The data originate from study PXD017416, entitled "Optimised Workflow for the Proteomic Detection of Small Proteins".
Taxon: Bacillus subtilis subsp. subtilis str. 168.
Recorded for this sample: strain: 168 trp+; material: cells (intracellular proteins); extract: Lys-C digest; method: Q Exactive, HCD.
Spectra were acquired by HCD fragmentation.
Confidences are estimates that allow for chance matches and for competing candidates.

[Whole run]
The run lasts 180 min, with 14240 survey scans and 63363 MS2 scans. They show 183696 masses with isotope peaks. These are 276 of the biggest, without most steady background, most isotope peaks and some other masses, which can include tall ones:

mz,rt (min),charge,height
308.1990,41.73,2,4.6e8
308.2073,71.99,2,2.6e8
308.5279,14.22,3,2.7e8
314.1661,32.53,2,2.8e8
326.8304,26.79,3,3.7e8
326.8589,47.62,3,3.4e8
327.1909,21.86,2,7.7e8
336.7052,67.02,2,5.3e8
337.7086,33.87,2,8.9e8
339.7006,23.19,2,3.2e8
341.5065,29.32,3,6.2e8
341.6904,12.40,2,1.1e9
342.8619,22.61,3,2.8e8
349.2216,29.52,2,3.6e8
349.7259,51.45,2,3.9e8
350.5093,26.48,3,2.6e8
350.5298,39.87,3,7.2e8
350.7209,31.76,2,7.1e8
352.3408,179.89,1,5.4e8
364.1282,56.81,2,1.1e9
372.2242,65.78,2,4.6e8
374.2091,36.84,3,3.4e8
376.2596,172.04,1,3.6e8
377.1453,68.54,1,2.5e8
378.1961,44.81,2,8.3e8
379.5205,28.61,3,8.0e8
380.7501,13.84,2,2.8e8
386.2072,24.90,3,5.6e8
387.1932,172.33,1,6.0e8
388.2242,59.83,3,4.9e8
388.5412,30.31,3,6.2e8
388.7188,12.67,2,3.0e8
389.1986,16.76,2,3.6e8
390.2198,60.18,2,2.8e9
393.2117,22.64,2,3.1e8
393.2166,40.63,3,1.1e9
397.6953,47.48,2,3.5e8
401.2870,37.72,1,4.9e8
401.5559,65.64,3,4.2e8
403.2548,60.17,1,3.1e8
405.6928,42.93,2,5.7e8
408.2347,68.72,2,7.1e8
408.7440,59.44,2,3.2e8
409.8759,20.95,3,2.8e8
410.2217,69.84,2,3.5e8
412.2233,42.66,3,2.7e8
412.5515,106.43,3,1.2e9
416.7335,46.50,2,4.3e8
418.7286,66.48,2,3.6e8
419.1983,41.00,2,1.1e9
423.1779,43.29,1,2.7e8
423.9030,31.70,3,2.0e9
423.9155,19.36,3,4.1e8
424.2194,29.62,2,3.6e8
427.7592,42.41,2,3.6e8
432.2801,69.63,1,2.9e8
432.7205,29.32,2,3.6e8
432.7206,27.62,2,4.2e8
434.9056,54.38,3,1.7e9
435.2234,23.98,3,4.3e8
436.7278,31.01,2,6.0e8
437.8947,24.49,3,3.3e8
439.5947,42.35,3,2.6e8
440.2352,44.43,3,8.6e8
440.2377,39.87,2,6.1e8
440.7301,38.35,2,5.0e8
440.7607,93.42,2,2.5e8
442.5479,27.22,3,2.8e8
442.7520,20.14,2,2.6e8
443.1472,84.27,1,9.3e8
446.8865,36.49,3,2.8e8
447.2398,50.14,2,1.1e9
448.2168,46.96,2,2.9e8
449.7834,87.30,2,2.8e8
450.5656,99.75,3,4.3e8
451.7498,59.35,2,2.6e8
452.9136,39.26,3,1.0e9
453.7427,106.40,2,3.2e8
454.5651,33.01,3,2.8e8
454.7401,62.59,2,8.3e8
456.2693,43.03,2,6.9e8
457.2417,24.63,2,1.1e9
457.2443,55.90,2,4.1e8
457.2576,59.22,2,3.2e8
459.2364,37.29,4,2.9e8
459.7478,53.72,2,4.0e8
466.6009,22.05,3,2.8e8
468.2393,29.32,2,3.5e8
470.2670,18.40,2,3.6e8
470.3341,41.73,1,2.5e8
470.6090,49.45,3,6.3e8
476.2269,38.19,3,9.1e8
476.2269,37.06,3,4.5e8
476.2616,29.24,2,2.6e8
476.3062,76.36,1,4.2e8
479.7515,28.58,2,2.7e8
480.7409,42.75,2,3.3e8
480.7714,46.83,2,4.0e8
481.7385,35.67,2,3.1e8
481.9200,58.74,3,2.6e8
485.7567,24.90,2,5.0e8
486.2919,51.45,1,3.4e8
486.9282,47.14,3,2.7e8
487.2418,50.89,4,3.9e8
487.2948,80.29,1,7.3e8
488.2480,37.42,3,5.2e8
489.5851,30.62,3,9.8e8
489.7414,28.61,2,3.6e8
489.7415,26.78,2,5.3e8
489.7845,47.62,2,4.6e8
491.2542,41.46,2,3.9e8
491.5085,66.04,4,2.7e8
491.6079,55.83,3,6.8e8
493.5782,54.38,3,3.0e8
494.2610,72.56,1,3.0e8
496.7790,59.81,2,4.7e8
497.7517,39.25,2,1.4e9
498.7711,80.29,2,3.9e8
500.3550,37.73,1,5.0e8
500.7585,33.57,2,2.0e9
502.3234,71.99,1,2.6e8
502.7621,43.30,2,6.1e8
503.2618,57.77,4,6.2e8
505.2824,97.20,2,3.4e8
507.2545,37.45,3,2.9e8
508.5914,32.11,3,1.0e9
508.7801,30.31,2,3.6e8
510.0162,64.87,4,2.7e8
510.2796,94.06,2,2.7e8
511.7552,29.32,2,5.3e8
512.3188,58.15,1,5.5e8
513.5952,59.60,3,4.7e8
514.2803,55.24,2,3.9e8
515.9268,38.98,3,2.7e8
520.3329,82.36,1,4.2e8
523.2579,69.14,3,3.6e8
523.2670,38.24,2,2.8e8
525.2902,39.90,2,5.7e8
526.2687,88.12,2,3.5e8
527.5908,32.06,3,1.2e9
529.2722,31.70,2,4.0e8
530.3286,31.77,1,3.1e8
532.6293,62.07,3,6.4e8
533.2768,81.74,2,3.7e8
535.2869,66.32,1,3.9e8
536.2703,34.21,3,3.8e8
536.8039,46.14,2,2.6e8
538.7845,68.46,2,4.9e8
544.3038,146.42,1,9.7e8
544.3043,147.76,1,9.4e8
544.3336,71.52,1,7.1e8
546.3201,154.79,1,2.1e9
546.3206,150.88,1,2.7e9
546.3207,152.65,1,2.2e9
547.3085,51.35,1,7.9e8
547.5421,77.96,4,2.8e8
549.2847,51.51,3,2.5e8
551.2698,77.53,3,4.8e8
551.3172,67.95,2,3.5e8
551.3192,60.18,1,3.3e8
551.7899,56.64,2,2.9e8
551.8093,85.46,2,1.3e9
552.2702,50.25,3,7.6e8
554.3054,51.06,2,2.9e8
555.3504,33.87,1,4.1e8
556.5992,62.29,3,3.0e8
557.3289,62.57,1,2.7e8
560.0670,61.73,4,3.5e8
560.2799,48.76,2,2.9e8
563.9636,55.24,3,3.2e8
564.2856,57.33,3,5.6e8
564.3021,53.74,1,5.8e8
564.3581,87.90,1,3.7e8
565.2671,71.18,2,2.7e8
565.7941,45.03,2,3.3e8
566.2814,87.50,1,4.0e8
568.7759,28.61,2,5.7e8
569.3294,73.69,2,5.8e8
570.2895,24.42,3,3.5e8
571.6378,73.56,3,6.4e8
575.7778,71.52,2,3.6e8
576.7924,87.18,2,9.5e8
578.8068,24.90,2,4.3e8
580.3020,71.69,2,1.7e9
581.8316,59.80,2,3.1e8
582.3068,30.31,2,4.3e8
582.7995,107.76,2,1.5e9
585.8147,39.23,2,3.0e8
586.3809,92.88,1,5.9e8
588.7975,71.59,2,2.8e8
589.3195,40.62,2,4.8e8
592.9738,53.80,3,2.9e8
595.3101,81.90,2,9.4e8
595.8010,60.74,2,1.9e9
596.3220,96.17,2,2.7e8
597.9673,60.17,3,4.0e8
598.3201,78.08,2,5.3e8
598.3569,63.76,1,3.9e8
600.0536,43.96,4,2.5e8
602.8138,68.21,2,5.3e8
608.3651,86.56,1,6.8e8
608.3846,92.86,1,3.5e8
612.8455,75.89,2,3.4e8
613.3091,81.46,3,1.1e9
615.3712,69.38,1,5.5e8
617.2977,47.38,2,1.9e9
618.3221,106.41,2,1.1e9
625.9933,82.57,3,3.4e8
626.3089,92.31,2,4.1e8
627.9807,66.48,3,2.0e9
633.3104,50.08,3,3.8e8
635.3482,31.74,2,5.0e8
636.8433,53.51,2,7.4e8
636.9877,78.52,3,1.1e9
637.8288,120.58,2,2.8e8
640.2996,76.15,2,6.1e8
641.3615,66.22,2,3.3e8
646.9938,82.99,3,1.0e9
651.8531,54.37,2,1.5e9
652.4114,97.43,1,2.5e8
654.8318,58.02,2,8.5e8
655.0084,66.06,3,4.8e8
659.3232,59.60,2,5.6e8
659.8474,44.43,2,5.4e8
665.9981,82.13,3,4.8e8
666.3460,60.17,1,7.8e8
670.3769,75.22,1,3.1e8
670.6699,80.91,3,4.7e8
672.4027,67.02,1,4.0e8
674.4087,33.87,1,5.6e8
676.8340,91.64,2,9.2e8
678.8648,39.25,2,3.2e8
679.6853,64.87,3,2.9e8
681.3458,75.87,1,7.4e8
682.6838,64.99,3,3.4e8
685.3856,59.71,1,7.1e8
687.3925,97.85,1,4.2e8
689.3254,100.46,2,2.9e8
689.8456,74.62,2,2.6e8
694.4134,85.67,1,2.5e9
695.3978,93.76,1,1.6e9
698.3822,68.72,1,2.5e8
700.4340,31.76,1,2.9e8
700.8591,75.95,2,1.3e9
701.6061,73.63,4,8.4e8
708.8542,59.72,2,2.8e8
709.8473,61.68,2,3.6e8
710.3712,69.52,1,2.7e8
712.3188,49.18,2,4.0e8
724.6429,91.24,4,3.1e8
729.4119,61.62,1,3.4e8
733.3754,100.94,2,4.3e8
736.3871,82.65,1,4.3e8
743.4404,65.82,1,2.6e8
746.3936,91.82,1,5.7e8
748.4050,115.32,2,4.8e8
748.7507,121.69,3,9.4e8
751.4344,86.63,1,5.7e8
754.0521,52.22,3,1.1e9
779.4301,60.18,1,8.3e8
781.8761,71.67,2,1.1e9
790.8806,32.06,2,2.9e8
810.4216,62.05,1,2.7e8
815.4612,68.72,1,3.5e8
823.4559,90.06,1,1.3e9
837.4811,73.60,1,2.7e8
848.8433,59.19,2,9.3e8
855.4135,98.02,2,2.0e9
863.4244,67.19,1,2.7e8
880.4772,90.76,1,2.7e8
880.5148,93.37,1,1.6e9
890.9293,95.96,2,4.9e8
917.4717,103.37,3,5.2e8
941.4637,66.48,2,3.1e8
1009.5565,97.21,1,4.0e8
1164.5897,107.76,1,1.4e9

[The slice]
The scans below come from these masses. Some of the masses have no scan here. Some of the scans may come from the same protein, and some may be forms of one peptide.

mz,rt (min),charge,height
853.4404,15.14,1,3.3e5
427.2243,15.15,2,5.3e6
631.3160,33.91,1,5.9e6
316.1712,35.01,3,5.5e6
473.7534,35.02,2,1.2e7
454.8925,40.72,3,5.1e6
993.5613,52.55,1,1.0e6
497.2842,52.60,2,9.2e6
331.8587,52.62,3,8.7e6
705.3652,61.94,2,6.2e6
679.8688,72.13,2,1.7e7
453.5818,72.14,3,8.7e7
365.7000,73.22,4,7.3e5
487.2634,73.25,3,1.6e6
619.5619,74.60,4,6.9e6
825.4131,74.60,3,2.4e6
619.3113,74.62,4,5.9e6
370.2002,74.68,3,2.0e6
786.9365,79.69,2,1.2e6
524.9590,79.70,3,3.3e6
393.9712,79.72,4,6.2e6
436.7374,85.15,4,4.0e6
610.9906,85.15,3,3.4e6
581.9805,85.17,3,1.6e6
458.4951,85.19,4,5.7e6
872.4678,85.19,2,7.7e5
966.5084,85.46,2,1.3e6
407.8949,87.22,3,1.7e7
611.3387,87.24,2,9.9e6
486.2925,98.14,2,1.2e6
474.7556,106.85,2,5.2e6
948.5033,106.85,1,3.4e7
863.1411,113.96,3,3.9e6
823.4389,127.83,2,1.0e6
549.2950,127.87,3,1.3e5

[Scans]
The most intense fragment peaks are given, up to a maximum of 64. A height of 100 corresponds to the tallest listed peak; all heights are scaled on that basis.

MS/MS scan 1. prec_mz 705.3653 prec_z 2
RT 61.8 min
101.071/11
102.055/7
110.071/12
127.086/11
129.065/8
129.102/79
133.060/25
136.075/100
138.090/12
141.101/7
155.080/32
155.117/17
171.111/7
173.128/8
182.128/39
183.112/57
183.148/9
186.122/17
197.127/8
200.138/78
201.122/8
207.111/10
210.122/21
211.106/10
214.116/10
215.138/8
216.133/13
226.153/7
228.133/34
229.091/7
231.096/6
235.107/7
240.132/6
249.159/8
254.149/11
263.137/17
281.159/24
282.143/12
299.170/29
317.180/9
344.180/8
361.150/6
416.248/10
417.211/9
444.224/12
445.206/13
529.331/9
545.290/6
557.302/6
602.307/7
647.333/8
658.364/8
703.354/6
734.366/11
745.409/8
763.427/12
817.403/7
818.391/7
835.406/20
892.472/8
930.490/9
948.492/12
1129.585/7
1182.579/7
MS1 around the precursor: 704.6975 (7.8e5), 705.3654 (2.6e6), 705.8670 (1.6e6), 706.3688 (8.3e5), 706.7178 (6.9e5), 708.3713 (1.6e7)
ID: QVAYLTSKVEGTN
Confidence: firm
Protein: SPbeta prophage-derived stress response protein SCP1 (yorD, P68575)
Explained peaks: imm(Y) (136.075), a2 (200.138), b2 (228.133), b3 (299.170), y1 (133.060), b3-H2O (281.159), b2-H2O (210.122), y8 (835.406), internal-SK (216.133), b4-NH3 (445.206), y9 (948.492), b3-NH3 (282.143), b4-H2O (444.224), a1 (101.071), y7 (734.366), internal-AY-CO (207.111), internal-TSKV (416.248), b2-NH3 (211.106), internal-TSK (317.180), y9-H2O (930.490), internal-LT (215.138), internal-LT-H2O (197.127), y6 (647.333), y8-H2O (817.403), imm(E) (102.055), y8-NH3 (818.391), internal-AY (235.107), internal-VA (171.111), b5-H2O (557.302)

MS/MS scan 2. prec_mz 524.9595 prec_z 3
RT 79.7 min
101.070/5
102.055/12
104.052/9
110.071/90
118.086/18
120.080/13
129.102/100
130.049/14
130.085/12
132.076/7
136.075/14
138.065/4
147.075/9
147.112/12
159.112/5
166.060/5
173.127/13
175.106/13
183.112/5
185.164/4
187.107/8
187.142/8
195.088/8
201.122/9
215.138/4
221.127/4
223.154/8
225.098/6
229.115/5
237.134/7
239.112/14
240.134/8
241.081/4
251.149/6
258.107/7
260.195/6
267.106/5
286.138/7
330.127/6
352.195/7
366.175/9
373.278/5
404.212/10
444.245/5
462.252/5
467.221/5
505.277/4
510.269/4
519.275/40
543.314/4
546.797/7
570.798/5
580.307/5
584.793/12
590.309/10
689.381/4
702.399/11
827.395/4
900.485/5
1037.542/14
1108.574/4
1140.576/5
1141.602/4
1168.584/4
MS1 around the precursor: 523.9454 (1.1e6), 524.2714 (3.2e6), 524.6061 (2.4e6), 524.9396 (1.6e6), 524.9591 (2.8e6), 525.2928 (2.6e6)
ID: ITHIDYKDVDLLK
Confidence: good
Protein: Small ribosomal subunit protein bS18 (rpsR, P21475)
Explained peaks: y1-H2O (129.102), imm(H) (110.071), p-NH3^3 (519.275), imm(Y) (136.075), y1 (147.112), y1-NH3 (130.085), y6 (702.399), internal-HID (366.175), y3^2 (187.142), b3 (352.195), internal-DVD (330.127), y2 (260.195), internal-THID (467.221), b5 (580.307), y3 (373.278), y9 (1108.574), b2 (215.138)

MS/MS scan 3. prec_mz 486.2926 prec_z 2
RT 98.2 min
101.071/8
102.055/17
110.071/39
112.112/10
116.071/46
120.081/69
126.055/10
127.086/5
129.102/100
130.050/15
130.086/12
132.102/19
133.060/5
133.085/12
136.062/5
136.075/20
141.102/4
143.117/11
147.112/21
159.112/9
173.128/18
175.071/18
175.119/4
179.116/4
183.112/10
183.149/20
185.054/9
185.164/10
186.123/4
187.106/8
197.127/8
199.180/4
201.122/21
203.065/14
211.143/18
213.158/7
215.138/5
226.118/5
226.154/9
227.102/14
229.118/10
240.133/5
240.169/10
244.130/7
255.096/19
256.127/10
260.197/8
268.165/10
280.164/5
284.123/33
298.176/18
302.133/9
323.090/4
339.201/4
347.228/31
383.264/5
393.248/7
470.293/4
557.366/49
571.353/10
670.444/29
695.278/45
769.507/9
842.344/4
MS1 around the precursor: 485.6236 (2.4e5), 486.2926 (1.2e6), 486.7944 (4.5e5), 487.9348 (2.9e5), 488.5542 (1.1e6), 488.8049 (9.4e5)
ID: DSVLPISLK
Confidence: good
Protein: Putative 8-oxo-dGTP diphosphatase YtkD (ytkD, O35013)
Explained peaks: y1-H2O (129.102), y5 (557.366), b3-H2O (284.123), y3 (347.228), y6 (670.444), y1 (147.112), a2 (175.071), internal-PIS (298.176), b2 (203.065), y1-NH3 (130.086), y7 (769.507), b3 (302.133), b2-H2O (185.054), y2 (260.197), internal-PIS-H2O (280.164)

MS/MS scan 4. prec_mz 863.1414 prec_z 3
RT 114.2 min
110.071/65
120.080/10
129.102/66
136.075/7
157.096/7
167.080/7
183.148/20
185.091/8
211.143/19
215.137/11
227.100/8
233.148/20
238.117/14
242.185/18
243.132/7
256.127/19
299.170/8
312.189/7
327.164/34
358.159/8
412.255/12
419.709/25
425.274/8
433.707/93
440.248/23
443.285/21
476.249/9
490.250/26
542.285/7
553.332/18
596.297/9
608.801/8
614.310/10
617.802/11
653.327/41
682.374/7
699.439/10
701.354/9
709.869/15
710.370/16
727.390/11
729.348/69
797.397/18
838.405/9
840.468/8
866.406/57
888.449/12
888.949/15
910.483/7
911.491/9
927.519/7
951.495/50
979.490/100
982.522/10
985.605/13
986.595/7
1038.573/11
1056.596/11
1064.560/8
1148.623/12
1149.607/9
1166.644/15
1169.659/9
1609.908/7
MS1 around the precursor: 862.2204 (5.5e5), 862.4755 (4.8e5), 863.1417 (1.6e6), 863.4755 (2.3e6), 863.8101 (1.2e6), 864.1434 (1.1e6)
ID: none found

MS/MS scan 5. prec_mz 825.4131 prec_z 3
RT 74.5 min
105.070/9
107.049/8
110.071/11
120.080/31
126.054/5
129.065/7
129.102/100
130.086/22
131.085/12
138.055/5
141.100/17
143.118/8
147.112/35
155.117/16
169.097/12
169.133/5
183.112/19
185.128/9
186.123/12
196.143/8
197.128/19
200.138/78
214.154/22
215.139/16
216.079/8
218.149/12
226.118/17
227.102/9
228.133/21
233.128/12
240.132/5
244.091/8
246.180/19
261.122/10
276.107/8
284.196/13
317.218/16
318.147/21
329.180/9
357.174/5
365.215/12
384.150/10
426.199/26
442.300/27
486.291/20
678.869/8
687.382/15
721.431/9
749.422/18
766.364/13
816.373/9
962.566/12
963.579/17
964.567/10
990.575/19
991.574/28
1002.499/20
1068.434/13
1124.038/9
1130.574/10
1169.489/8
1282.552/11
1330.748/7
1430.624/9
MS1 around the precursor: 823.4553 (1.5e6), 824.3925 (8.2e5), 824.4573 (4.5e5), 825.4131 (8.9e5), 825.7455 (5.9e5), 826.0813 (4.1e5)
ID: NIEDTKDNVDSLKEQDEAIAVK
Confidence: good
Protein: Protein YwqI (ywqI, P96721)
Explained peaks: y1-H2O (129.102), a2 (200.138), y1 (147.112), y1-NH3 (130.086), b2 (228.133), y9 (1002.499), y2 (246.180), y3 (317.218), internal-IAV (284.196), a3 (329.180), b7 (816.373), y20^2 (1124.038), b3 (357.174)

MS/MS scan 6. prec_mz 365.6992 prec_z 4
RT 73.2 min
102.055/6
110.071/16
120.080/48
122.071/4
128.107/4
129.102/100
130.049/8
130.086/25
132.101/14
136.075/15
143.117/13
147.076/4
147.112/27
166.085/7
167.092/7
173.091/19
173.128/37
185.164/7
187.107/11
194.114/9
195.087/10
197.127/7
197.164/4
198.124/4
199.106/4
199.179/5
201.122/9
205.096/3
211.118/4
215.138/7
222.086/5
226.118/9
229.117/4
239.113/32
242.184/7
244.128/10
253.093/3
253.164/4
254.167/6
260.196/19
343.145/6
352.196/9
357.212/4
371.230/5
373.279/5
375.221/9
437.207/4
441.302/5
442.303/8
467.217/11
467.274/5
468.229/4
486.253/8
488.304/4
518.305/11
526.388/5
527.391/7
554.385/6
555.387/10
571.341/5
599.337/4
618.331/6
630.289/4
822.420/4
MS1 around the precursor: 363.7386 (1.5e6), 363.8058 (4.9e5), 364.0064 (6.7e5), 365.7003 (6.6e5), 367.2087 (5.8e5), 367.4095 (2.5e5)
Compared with scan 2, this peptide measures about 113.09 Da lighter. Recurring here: scan 2's y1, y2 and y3. Moved by the same mass: scan 2's b3 to 239.113 (b2 here).
ID: THIDYKDVDLLK
Confidence: firm
Protein: Small ribosomal subunit protein bS18 (rpsR, P21475)
Explained peaks: y1-H2O (129.102), b2 (239.113), y1 (147.112), y1-NH3 (130.086), y2 (260.196), imm(H) (110.071), imm(Y) (136.075), b3 (352.196), y2-H2O (242.184), y3 (373.279), y4 (488.304), b7^2 (437.207), a2 (211.118), b5 (630.289)

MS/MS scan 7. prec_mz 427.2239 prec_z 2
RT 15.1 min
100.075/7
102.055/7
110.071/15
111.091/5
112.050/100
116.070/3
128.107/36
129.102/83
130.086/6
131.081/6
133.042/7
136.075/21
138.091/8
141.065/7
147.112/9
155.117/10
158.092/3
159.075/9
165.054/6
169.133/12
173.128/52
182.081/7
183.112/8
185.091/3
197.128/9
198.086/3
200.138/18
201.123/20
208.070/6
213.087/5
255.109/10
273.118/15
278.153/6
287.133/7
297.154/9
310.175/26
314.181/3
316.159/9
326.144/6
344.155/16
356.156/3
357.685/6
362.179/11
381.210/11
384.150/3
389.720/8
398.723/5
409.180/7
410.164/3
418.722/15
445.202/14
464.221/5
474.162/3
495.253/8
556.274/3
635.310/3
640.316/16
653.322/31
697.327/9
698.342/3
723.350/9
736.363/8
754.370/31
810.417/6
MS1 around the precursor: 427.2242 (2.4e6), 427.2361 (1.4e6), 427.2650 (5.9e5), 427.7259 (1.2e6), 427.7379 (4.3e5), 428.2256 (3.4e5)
ID: VTGTNAKY
Confidence: firm
Protein: Small ribosomal subunit protein bS18 (rpsR, P21475)
Explained peaks: a2 (173.128), y7 (754.370), y6 (653.322), y2 (310.175), imm(Y) (136.075), b2 (201.123), internal-GTNA (344.155), internal-GTN (273.118), y3 (381.210), internal-GTN-H2O (255.109), y4 (495.253), y7-H2O (736.363), b2-H2O (183.112), internal-TNA (287.133), y1 (182.081), y6-H2O (635.310), internal-NAK (314.181)

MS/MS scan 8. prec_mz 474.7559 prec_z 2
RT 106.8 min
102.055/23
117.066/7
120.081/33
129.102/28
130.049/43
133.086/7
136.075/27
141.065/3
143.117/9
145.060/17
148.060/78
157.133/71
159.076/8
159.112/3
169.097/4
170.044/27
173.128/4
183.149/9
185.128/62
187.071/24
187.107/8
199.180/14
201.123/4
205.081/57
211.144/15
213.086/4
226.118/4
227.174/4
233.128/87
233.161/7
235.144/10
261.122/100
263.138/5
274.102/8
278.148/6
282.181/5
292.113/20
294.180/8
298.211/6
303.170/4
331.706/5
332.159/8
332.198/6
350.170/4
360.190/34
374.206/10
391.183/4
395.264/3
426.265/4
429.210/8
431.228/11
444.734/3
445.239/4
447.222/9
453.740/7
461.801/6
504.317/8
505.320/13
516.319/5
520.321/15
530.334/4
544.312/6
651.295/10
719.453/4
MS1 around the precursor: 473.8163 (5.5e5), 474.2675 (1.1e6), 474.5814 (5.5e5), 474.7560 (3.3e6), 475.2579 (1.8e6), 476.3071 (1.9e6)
ID: ALLPYVSGE
Confidence: firm
Protein: Small ribosomal subunit protein bS18 (rpsR, P21475)
Explained peaks: y1 (148.060), a2 (157.133), b2 (185.128), y2 (205.081), y1-H2O (130.049), internal-PYV (360.190), imm(Y) (136.075), y2-H2O (187.071), imm(E) (102.055), y3 (292.113), internal-LPY (374.206), y6 (651.295), internal-PYVS (447.222), internal-YVS-H2O (332.159), y3-H2O (274.102), b3 (298.211), internal-YVS (350.170), y4 (391.183), b4 (395.264)

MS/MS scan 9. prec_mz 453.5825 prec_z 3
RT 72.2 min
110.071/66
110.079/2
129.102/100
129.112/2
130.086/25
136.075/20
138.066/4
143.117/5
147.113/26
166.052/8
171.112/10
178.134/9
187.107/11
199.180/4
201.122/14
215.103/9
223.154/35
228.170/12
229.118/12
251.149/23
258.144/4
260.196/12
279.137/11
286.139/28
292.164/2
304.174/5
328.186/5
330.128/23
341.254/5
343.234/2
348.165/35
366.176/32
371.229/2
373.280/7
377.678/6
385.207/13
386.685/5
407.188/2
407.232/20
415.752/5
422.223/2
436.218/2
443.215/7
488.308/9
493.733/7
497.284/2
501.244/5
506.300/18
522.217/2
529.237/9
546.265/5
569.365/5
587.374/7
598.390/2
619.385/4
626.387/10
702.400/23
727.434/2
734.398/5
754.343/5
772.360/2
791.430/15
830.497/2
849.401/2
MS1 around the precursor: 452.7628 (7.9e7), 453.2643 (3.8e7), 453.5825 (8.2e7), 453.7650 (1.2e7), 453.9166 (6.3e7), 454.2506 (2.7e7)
Relative to scan 6, the neutral mass is about 101.04 Da lighter. Shared peaks include scan 6's y1, y2, y3 and y4. Moved by the same mass, divided by the ion's charge: that scan's b3 to 251.149 (b2 here), b5 to 529.237 (b4 here), b7^2 to 386.685 (b6^2 here).
ID: HIDYKDVDLLK
Confidence: firm
Protein: Small ribosomal subunit protein bS18 (rpsR, P21475)
Explained peaks: y1-H2O (129.102), imm(H) (110.071), a2 (223.154), b3-H2O (348.165), b3 (366.176), y1 (147.113), y1-NH3 (130.086), b2 (251.149), internal-DVD (330.128), y6 (702.400), imm(Y) (136.075), internal-ID-CO (201.122), internal-ID (229.118), y2 (260.196), internal-DV-CO (187.107), b4 (529.237), internal-DV (215.103), y4 (488.308), internal-DVDL (443.215), y3 (373.280), b8^2 (493.733), y5 (587.374), b6-H2O^2 (377.678), internal-VDL (328.186), b6^2 (386.685), a4 (501.244), y5-H2O (569.365), b6-H2O (754.343), y7^2 (415.752), b7^2 (436.218), internal-YK (292.164), internal-DYKD (522.217), y8^2 (497.284), b6 (772.360), internal-DYK (407.188), y7 (830.497)

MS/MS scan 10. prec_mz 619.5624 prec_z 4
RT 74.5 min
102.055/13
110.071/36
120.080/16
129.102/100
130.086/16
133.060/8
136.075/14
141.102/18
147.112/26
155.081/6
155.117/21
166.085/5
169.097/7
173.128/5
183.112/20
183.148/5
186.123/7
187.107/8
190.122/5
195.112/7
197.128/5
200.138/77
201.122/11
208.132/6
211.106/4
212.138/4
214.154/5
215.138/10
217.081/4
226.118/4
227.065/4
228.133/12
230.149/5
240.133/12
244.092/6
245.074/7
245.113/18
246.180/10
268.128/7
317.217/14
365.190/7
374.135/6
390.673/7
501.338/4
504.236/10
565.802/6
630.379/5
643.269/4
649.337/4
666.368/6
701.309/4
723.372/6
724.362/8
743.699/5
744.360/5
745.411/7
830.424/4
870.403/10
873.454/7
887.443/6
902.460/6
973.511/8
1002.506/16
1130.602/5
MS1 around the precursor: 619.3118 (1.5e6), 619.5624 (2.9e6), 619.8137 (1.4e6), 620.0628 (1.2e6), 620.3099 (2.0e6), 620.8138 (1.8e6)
ID: NIEDTKDNVDSLKEQDEAIAVK as its M+1 isotope
Confidence: firm
Protein: Protein YwqI (ywqI, P96721)
Explained peaks: y1-H2O (129.102), a2 (200.138), y1 (147.112), y1-NH3 (130.086), y9 (1002.506), y3 (317.217), imm(E) (102.055), b2 (228.133), y2 (246.180), y7 (745.411), y13^2 (723.372), y10^2 (565.802), y16^2 (887.443), y10 (1130.602), y6 (630.379), y5 (501.338), b2-NH3 (211.106)

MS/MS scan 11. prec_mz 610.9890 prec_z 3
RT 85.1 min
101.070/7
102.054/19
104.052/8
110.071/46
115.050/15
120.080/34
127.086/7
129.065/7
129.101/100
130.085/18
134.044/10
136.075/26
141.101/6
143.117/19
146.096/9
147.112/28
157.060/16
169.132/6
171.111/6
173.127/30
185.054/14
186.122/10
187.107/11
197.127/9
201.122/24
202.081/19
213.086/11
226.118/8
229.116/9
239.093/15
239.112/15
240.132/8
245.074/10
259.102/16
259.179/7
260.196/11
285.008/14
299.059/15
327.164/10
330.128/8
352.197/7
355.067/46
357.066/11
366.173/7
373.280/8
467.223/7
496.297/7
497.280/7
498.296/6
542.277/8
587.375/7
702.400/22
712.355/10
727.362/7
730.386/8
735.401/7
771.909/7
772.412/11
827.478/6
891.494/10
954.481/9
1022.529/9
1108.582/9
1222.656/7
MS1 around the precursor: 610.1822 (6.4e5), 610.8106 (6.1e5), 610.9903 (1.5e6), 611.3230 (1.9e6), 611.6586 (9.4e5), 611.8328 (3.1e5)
Compared with scan 2, this peptide measures about 258.09 Da heavier. Recurring here: scan 2's y1, y2, y3, y6 and y9.
ID: SNGITHIDYKDVDLLK
Confidence: firm
Protein: Small ribosomal subunit protein bS18 (rpsR, P21475)
Explained peaks: y1-H2O (129.101), imm(H) (110.071), y1 (147.112), imm(Y) (136.075), y6 (702.400), b2 (202.081), y1-NH3 (130.085), b3 (259.102), b2-NH3 (185.054), y2 (260.196), y9 (1108.582), y3 (373.280), internal-DVD (330.128), y12^2 (730.386), internal-ITH (352.197), y5 (587.375), internal-THID (467.223), internal-HID (366.173), y8^2 (497.280)

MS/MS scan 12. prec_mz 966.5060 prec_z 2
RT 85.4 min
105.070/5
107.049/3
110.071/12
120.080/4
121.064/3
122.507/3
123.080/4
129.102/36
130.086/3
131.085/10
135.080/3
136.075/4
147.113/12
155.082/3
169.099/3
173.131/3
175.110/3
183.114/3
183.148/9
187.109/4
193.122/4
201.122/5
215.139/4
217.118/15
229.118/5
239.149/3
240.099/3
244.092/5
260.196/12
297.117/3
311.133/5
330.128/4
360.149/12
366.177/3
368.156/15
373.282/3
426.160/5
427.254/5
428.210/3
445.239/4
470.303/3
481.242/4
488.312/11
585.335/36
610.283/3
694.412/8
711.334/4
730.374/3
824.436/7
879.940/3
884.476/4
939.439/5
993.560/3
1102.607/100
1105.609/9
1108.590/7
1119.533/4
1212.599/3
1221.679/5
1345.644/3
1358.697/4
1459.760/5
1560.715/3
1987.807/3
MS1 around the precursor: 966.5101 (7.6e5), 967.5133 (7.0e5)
Against scan 11, this peptide measures about 101.05 Da heavier. The peaks in common include scan 11's y1, y2, y3 and y9. Moved by the same mass: that scan's b3 to 360.149 (b4 here).
ID: TSNGITHIDYKDVDLLK
Confidence: firm
Protein: Small ribosomal subunit protein bS18 (rpsR, P21475)
Explained peaks: y1-H2O (129.102), y2 (260.196), b4 (360.149), y1 (147.113), imm(H) (110.071), y4 (488.312), b8 (824.436), y9 (1108.590), b9 (939.439), y12 (1459.760), y10 (1221.679), imm(Y) (136.075), internal-DVD (330.128), b7 (711.334), b12 (1345.644), y1-NH3 (130.086), y8 (993.560), y4-H2O (470.303), b11-H2O (1212.599), internal-HID (366.177), y3 (373.282)

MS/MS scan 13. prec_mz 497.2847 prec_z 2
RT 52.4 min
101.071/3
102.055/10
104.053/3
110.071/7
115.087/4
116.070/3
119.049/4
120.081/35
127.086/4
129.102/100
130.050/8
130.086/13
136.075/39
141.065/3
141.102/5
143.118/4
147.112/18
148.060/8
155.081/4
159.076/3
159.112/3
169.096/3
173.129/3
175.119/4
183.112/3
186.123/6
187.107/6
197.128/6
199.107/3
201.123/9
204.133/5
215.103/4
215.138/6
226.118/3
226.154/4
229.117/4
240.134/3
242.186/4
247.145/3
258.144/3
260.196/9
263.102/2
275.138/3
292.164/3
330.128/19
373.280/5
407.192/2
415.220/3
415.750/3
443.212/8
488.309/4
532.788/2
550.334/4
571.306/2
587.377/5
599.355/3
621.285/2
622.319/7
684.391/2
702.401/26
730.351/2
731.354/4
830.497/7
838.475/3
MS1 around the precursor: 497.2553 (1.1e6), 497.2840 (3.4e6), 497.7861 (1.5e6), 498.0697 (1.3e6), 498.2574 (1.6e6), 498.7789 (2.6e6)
Against scan 9, the neutral mass is about 365.17 Da lighter. The peaks in common include that scan's y1, y2, y3, y4, y5, y6, y7 and y7^2. Moved by the same mass: scan 9's b6 to 407.192 (b3 here).
ID: YKDVDLLK
Confidence: firm
Protein: Small ribosomal subunit protein bS18 (rpsR, P21475)
Explained peaks: y1-H2O (129.102), imm(Y) (136.075), y6 (702.401), internal-DVD (330.128), y1 (147.112), y1-NH3 (130.086), y2 (260.196), internal-DVDL (443.212), y7 (830.497), y5 (587.377), y3 (373.280), y4 (488.309), y2-H2O (242.186), b2 (292.164), b7-H2O^2 (415.220), b2-NH3 (275.138), y7^2 (415.750), b5 (621.285), y6-H2O (684.391), b3 (407.192)

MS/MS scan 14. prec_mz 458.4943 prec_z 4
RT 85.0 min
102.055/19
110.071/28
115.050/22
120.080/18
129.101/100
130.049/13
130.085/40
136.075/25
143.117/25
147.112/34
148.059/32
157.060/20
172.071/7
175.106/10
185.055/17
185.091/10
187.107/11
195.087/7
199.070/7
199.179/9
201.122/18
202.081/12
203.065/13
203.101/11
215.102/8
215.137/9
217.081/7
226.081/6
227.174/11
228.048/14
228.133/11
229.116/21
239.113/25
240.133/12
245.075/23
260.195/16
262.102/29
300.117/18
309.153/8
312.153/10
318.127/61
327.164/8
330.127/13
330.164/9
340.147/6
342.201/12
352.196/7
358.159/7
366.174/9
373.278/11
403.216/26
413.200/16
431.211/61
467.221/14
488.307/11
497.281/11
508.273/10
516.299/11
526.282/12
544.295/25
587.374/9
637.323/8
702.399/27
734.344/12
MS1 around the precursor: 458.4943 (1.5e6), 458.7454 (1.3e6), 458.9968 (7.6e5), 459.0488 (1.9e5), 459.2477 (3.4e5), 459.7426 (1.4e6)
Same neutral mass as scan 11, in a different charge state and at about the same time. The peaks in common include that scan's b2, y1, y2, y3, y5, y6 and y8^2.
ID: SNGITHIDYKDVDLLK
Confidence: firm
Protein: Small ribosomal subunit protein bS18 (rpsR, P21475)
Explained peaks: y1-H2O (129.101), y1-NH3 (130.085), y1 (147.112), imm(H) (110.071), y6 (702.399), imm(Y) (136.075), b2-NH3 (185.055), y2 (260.195), internal-THID (467.221), internal-DVD (330.127), b2 (202.081), internal-DLL (342.201), y4 (488.307), y3 (373.278), y8^2 (497.281), y5 (587.374), internal-HID (366.174), internal-ITH (352.196)

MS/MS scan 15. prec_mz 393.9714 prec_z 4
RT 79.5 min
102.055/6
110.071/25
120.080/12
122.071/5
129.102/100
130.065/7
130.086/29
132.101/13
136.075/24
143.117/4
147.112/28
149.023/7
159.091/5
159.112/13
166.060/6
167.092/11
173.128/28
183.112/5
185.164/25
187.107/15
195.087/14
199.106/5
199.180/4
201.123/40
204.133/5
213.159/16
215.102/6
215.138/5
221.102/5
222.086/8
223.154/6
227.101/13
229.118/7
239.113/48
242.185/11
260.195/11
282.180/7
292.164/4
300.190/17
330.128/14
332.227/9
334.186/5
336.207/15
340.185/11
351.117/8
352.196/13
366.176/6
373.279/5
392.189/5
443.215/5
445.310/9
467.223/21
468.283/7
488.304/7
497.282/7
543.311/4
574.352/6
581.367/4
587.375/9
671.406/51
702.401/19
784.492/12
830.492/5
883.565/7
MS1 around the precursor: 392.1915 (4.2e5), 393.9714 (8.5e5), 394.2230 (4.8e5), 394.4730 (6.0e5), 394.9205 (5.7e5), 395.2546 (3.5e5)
The same neutral mass as scan 2, in a different charge state and at about the same time. The peaks in common include scan 2's b2, b3, y1, y2, y3 and y6.
ID: ITHIDYKDVDLLK
Confidence: firm
Protein: Small ribosomal subunit protein bS18 (rpsR, P21475)
Explained peaks: y1-H2O (129.102), y1-NH3 (130.086), y1 (147.112), imm(H) (110.071), imm(Y) (136.075), internal-THID (467.223), y6 (702.401), internal-DVD (330.128), b3 (352.196), y2-H2O (242.185), y2 (260.195), y5 (587.375), y4 (488.304), y8^2 (497.282), internal-HID (366.176), y3 (373.279), b3-H2O (334.186), b2 (215.138), y7 (830.492)

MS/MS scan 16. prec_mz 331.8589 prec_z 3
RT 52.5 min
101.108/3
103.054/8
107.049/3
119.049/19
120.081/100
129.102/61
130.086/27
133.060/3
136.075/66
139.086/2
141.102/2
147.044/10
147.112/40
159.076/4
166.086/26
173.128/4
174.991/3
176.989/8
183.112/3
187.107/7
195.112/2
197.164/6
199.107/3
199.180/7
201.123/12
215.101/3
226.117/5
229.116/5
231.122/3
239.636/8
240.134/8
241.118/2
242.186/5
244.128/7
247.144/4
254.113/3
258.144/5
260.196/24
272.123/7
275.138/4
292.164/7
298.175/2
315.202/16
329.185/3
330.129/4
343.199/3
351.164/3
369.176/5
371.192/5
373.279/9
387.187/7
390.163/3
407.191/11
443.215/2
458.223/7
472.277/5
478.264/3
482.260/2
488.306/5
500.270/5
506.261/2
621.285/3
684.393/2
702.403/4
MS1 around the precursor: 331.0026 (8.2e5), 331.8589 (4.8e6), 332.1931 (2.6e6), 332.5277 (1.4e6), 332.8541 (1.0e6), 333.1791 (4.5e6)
The same neutral mass as scan 13, in a different charge state and at about the same time. Shared peaks include scan 13's b2, b3, b5, y1, y2, y3, y4 and y6.
ID: YKDVDLLK
Confidence: firm
Protein: Small ribosomal subunit protein bS18 (rpsR, P21475)
Explained peaks: imm(Y) (136.075), y1-H2O (129.102), y1 (147.112), y1-NH3 (130.086), y2 (260.196), b3 (407.191), y3 (373.279), b2 (292.164), internal-KDVD (458.223), y2-H2O (242.186), y4 (488.306), internal-DVD (330.129), y6 (702.403), b2-NH3 (275.138), b5 (621.285), b3-NH3 (390.163), internal-KDV (343.199), a4 (478.264), imm(K) (101.108), internal-DVDL (443.215), b4 (506.261), y6-H2O (684.393)

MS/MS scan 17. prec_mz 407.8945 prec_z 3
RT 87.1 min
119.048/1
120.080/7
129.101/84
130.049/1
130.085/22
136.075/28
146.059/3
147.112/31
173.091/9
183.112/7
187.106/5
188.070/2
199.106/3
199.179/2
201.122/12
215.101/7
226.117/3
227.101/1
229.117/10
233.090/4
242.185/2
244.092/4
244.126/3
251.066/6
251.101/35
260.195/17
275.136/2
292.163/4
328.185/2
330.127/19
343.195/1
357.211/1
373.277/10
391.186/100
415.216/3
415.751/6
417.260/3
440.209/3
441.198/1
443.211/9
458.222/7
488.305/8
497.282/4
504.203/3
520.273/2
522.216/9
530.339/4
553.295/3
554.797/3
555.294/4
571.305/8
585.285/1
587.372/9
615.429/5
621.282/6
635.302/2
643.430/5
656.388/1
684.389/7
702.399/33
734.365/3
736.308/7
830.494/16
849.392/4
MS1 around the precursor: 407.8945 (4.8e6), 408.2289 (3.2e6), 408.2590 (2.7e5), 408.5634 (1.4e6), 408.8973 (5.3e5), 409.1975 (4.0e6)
Relative to scan 9, the neutral mass is about 137.06 Da lighter. Shared peaks include scan 9's y2, y3, y4, y5, y6, y7, y7^2 and y8^2. Moved by the same mass: that scan's b3 to 229.117 (b2 here), b6 to 635.302 (b5 here).
ID: IDYKDVDLLK
Confidence: firm
Protein: Small ribosomal subunit protein bS18 (rpsR, P21475)
Explained peaks: y1-H2O (129.101), y6 (702.399), y1 (147.112), imm(Y) (136.075), y1-NH3 (130.085), internal-DVD (330.127), y2 (260.195), y7 (830.494), a2 (201.122), y3 (373.277), b2 (229.117), internal-DVDL (443.211), y5 (587.372), internal-DYKD (522.216), y4 (488.305), internal-KDVD (458.222), y6-H2O (684.389), y7^2 (415.751), y8^2 (497.282), b7 (849.392), y9^2 M+1 (555.294), b6 (734.365), y9^2 (554.797), b5 (635.302), y2-H2O (242.185), internal-VDL (328.185), b4 (520.273), internal-KDV (343.195)

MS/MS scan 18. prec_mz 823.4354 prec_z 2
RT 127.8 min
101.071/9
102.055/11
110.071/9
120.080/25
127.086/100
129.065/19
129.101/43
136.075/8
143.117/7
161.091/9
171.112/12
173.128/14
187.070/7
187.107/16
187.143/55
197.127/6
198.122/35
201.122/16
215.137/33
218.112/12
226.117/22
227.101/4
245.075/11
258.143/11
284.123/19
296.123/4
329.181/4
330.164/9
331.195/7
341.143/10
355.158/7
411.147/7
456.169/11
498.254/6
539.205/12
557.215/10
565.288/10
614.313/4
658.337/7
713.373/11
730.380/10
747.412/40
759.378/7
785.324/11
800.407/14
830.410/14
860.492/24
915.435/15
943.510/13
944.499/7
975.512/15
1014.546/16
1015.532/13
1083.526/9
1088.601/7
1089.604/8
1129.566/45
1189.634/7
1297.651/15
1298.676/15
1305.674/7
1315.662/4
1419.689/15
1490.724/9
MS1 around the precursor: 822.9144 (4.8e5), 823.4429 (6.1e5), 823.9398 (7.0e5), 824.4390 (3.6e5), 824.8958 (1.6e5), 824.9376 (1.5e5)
ID: TLDSVKDALADVSIGAA
Confidence: firm
Protein: Protein YwqI (ywqI, P96721)
Explained peaks: a2 (187.143), b11 (1129.566), b2 (215.137), b10 (1014.546), b13-H2O (1297.651), y14-H2O (1298.676), b9 (943.510), y3 (218.112), internal-SIG (258.143), b11^2 (565.288), y2 (161.091), b3 (330.164), b7 (759.378), b13^2 (658.337), y4 (331.195), b2-H2O (197.127), b5-H2O (498.254), y7-H2O (614.313), internal-SIGA (329.181), b13 (1315.662)

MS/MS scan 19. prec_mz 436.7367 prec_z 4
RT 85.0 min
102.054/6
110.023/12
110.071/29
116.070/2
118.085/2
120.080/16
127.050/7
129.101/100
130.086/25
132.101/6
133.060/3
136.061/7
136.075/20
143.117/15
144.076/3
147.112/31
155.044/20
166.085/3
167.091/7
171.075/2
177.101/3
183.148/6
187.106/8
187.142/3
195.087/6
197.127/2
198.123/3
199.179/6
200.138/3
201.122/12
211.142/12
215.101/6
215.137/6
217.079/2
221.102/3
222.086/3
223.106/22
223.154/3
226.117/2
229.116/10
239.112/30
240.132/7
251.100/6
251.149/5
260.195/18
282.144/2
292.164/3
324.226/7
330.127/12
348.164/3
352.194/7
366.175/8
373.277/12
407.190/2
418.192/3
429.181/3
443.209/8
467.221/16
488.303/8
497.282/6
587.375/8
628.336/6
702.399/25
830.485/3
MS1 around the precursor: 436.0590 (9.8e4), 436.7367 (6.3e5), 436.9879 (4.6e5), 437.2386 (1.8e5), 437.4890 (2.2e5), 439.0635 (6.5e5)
Against scan 11, this peptide measures about 87.03 Da lighter. The two peak together, so the shorter may have broken off the longer in the ion source. The peaks in common include that scan's y1, y2, y3, y5, y6 and y8^2.
ID: NGITHIDYKDVDLLK
Confidence: firm
Protein: Small ribosomal subunit protein bS18 (rpsR, P21475)
Explained peaks: y1-H2O (129.101), y1 (147.112), imm(H) (110.071), y1-NH3 (130.086), y6 (702.399), b2-NH3 (155.044), imm(Y) (136.075), y2 (260.195), internal-THID (467.221), internal-DVD (330.127), y3 (373.277), internal-DVDL (443.209), y4 (488.303), y5 (587.375), internal-HID (366.175), internal-ITH (352.194), y8^2 (497.282), a2 (144.076), y7 (830.485), y3^2 (187.142), internal-DYK (407.190)

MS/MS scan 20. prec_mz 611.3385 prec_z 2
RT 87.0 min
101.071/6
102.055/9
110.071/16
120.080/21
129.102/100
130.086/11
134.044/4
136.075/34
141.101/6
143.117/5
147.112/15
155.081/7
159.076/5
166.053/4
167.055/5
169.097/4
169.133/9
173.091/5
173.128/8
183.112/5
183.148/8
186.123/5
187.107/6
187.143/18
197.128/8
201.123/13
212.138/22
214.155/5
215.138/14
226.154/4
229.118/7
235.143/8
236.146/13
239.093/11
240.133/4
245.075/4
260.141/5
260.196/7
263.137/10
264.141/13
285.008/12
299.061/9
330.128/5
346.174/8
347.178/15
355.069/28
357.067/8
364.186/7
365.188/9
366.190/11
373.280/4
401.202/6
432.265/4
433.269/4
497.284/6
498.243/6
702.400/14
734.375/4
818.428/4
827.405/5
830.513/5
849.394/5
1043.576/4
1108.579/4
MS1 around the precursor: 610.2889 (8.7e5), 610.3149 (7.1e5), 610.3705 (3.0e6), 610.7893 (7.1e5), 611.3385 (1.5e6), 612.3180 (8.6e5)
Same neutral mass as scan 17, in a different charge state and at about the same time. Recurring here: that scan's b2, b6, b7, y1, y2, y3, y6 and y8^2.
ID: IDYKDVDLLK
Confidence: firm
Protein: Small ribosomal subunit protein bS18 (rpsR, P21475)
Explained peaks: y1-H2O (129.102), imm(Y) (136.075), y1 (147.112), y6 (702.400), a2 (201.123), y1-NH3 (130.086), b2 (229.118), a3 (364.186), y2 (260.196), y8^2 (497.284), internal-DVD (330.128), b7 (849.394), y9 (1108.579), b6 (734.375), y3 (373.280)

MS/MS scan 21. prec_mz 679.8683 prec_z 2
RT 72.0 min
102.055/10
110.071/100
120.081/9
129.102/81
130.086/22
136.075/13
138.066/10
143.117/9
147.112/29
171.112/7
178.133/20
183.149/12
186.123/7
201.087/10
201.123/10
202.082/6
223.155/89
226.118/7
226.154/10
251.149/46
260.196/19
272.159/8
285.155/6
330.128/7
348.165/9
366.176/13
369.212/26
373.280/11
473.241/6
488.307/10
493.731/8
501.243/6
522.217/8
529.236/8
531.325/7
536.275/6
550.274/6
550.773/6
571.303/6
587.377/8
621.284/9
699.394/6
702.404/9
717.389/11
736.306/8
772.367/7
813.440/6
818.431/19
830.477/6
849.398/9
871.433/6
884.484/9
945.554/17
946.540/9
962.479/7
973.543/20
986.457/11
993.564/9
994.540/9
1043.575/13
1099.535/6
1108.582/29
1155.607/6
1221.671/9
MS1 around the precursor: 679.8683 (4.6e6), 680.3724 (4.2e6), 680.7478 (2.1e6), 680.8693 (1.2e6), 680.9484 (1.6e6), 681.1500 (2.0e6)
The same neutral mass as scan 9, at another charge and at about the same time. Recurring here: scan 9's b6, b8^2, y1, y2, y3, y4, y5 and y6.
ID: HIDYKDVDLLK
Confidence: firm
Protein: Small ribosomal subunit protein bS18 (rpsR, P21475)
Explained peaks: imm(H) (110.071), a2 (223.155), y1-H2O (129.102), b2 (251.149), y1 (147.112), y9 (1108.582), y1-NH3 (130.086), y2 (260.196), b3 (366.176), imm(Y) (136.075), y3 (373.280), b8 (986.457), y4 (488.307), b3-H2O (348.165), y10 (1221.671), y6 (702.404), y8 (993.564), y5 (587.377), b8^2 (493.731), internal-DYKD (522.217), b4 (529.236), internal-DVD (330.128), b6 (772.367), b9 (1099.535), b9^2 M+1 (550.773), b9^2 (550.274), b7 (871.433), a4 (501.243)

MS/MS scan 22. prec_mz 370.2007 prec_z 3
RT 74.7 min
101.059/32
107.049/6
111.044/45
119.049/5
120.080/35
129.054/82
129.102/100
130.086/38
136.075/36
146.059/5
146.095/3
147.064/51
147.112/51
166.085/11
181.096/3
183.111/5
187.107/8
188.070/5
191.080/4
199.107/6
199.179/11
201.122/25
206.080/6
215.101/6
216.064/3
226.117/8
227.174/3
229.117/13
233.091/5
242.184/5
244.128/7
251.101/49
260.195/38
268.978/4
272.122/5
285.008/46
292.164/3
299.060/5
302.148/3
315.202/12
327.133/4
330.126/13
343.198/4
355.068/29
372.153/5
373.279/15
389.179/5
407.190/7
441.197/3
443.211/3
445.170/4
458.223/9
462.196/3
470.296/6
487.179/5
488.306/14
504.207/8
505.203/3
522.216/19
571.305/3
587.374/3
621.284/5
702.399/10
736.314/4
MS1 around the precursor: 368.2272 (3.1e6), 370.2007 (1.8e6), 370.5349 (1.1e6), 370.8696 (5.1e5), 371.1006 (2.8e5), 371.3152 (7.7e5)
Against scan 17, this peptide measures about 113.08 Da lighter. The peaks in common include scan 17's y1, y2, y3, y4, y5 and y6. Moved by the same mass: scan 17's b4 to 407.190 (b3 here), b5 to 522.216 (b4 here), b6 to 621.284 (b5 here), b7 to 736.314 (b6 here).
ID: DYKDVDLLK
Confidence: firm
Protein: Small ribosomal subunit protein bS18 (rpsR, P21475)
Explained peaks: y1-H2O (129.102), y1 (147.112), a2 (251.101), y2 (260.195), y1-NH3 (130.086), imm(Y) (136.075), b4 (522.216), y3 (373.279), y4 (488.306), internal-DVD (330.126), y6 (702.399), internal-KDVD (458.223), b4-H2O (504.207), b3 (407.190), y4-H2O (470.296), b3-H2O (389.179), b5 (621.284), y2-H2O (242.184), b6 (736.314), internal-KDV (343.198), y5 (587.374), internal-DVDL (443.211)

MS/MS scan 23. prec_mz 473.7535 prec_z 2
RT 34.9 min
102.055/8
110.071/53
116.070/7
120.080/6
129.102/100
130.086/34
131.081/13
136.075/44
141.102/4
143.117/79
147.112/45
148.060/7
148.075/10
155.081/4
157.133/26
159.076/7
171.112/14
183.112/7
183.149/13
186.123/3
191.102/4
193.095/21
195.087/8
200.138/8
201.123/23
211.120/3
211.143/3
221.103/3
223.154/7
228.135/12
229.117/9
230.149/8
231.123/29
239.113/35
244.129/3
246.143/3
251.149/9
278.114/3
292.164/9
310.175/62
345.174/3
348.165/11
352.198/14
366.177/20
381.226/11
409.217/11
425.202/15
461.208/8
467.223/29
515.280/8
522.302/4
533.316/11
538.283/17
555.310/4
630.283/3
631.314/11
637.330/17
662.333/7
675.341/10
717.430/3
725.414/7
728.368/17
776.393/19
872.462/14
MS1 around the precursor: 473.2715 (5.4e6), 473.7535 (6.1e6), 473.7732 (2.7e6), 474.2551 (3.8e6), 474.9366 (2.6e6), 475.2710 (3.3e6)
ID: GITHIDYK
Confidence: firm
Protein: Small ribosomal subunit protein bS18 (rpsR, P21475)
Explained peaks: y1-H2O (129.102), a2 (143.117), y2 (310.175), imm(H) (110.071), y1 (147.112), imm(Y) (136.075), internal-TH (239.113), y1-NH3 (130.086), internal-THID (467.223), internal-ID-CO (201.123), internal-HID (366.177), y6 (776.393), y4 (538.283), b6 (637.330), y3 (425.202), b2 (171.112), internal-ITH (352.198), a4 (381.226), b4 (409.217), y5 (675.341), internal-HI (251.149), y2-H2O (292.164), internal-ID (229.117), internal-HI-CO (223.154), b5 (522.302), internal-TH-H2O (221.103), internal-TH-CO (211.120)

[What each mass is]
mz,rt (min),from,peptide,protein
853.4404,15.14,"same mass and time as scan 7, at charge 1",VTGTNAKY,rpsR
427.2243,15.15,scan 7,VTGTNAKY,rpsR
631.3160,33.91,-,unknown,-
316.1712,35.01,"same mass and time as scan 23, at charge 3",GITHIDYK,rpsR
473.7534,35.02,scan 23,GITHIDYK,rpsR
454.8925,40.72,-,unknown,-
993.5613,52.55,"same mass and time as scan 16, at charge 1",YKDVDLLK,rpsR
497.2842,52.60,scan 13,YKDVDLLK,rpsR
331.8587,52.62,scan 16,YKDVDLLK,rpsR
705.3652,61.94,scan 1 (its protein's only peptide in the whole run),QVAYLTSKVEGTN,yorD (rests on one peptide)
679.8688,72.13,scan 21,HIDYKDVDLLK,rpsR
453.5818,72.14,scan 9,HIDYKDVDLLK,rpsR
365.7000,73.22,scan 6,THIDYKDVDLLK,rpsR
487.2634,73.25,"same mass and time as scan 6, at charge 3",THIDYKDVDLLK,rpsR
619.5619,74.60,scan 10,NIEDTKDNVDSLKEQDEAIAVK as its M+1 isotope,ywqI
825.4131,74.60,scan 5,NIEDTKDNVDSLKEQDEAIAVK,ywqI
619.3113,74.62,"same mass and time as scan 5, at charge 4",NIEDTKDNVDSLKEQDEAIAVK,ywqI
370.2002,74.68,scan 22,DYKDVDLLK,rpsR
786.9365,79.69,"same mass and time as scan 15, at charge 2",ITHIDYKDVDLLK,rpsR
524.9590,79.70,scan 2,ITHIDYKDVDLLK,rpsR
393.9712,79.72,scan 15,ITHIDYKDVDLLK,rpsR
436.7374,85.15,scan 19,NGITHIDYKDVDLLK,rpsR
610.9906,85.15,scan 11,SNGITHIDYKDVDLLK,rpsR
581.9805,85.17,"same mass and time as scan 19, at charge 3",NGITHIDYKDVDLLK,rpsR
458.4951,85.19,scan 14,SNGITHIDYKDVDLLK,rpsR
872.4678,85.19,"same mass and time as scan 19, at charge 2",NGITHIDYKDVDLLK,rpsR
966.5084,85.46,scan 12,TSNGITHIDYKDVDLLK,rpsR
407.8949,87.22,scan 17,IDYKDVDLLK,rpsR
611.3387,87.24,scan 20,IDYKDVDLLK,rpsR
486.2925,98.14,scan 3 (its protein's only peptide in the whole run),DSVLPISLK,ytkD (rests on one peptide)
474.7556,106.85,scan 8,ALLPYVSGE,rpsR
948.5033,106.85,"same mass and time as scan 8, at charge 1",ALLPYVSGE,rpsR
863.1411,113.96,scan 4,unknown,-
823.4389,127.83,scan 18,TLDSVKDALADVSIGAA,ywqI
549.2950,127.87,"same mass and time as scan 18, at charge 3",TLDSVKDALADVSIGAA,ywqI

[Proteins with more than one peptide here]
- Scans 2, 6, 7, 8, 9, 11, 12, 13, 14, 15, 16, 17, 19, 20, 21, 22 and 23: 12 peptides of Small ribosomal subunit protein bS18 (rpsR, P21475). These scans cover residues 19-35, 49-56 and 71-79 of its 79 residues.
- Scans 5, 10 and 18: 2 peptides of Protein YwqI (ywqI, P96721). These scans cover residues 14-30 and 65-86 of its 86 residues.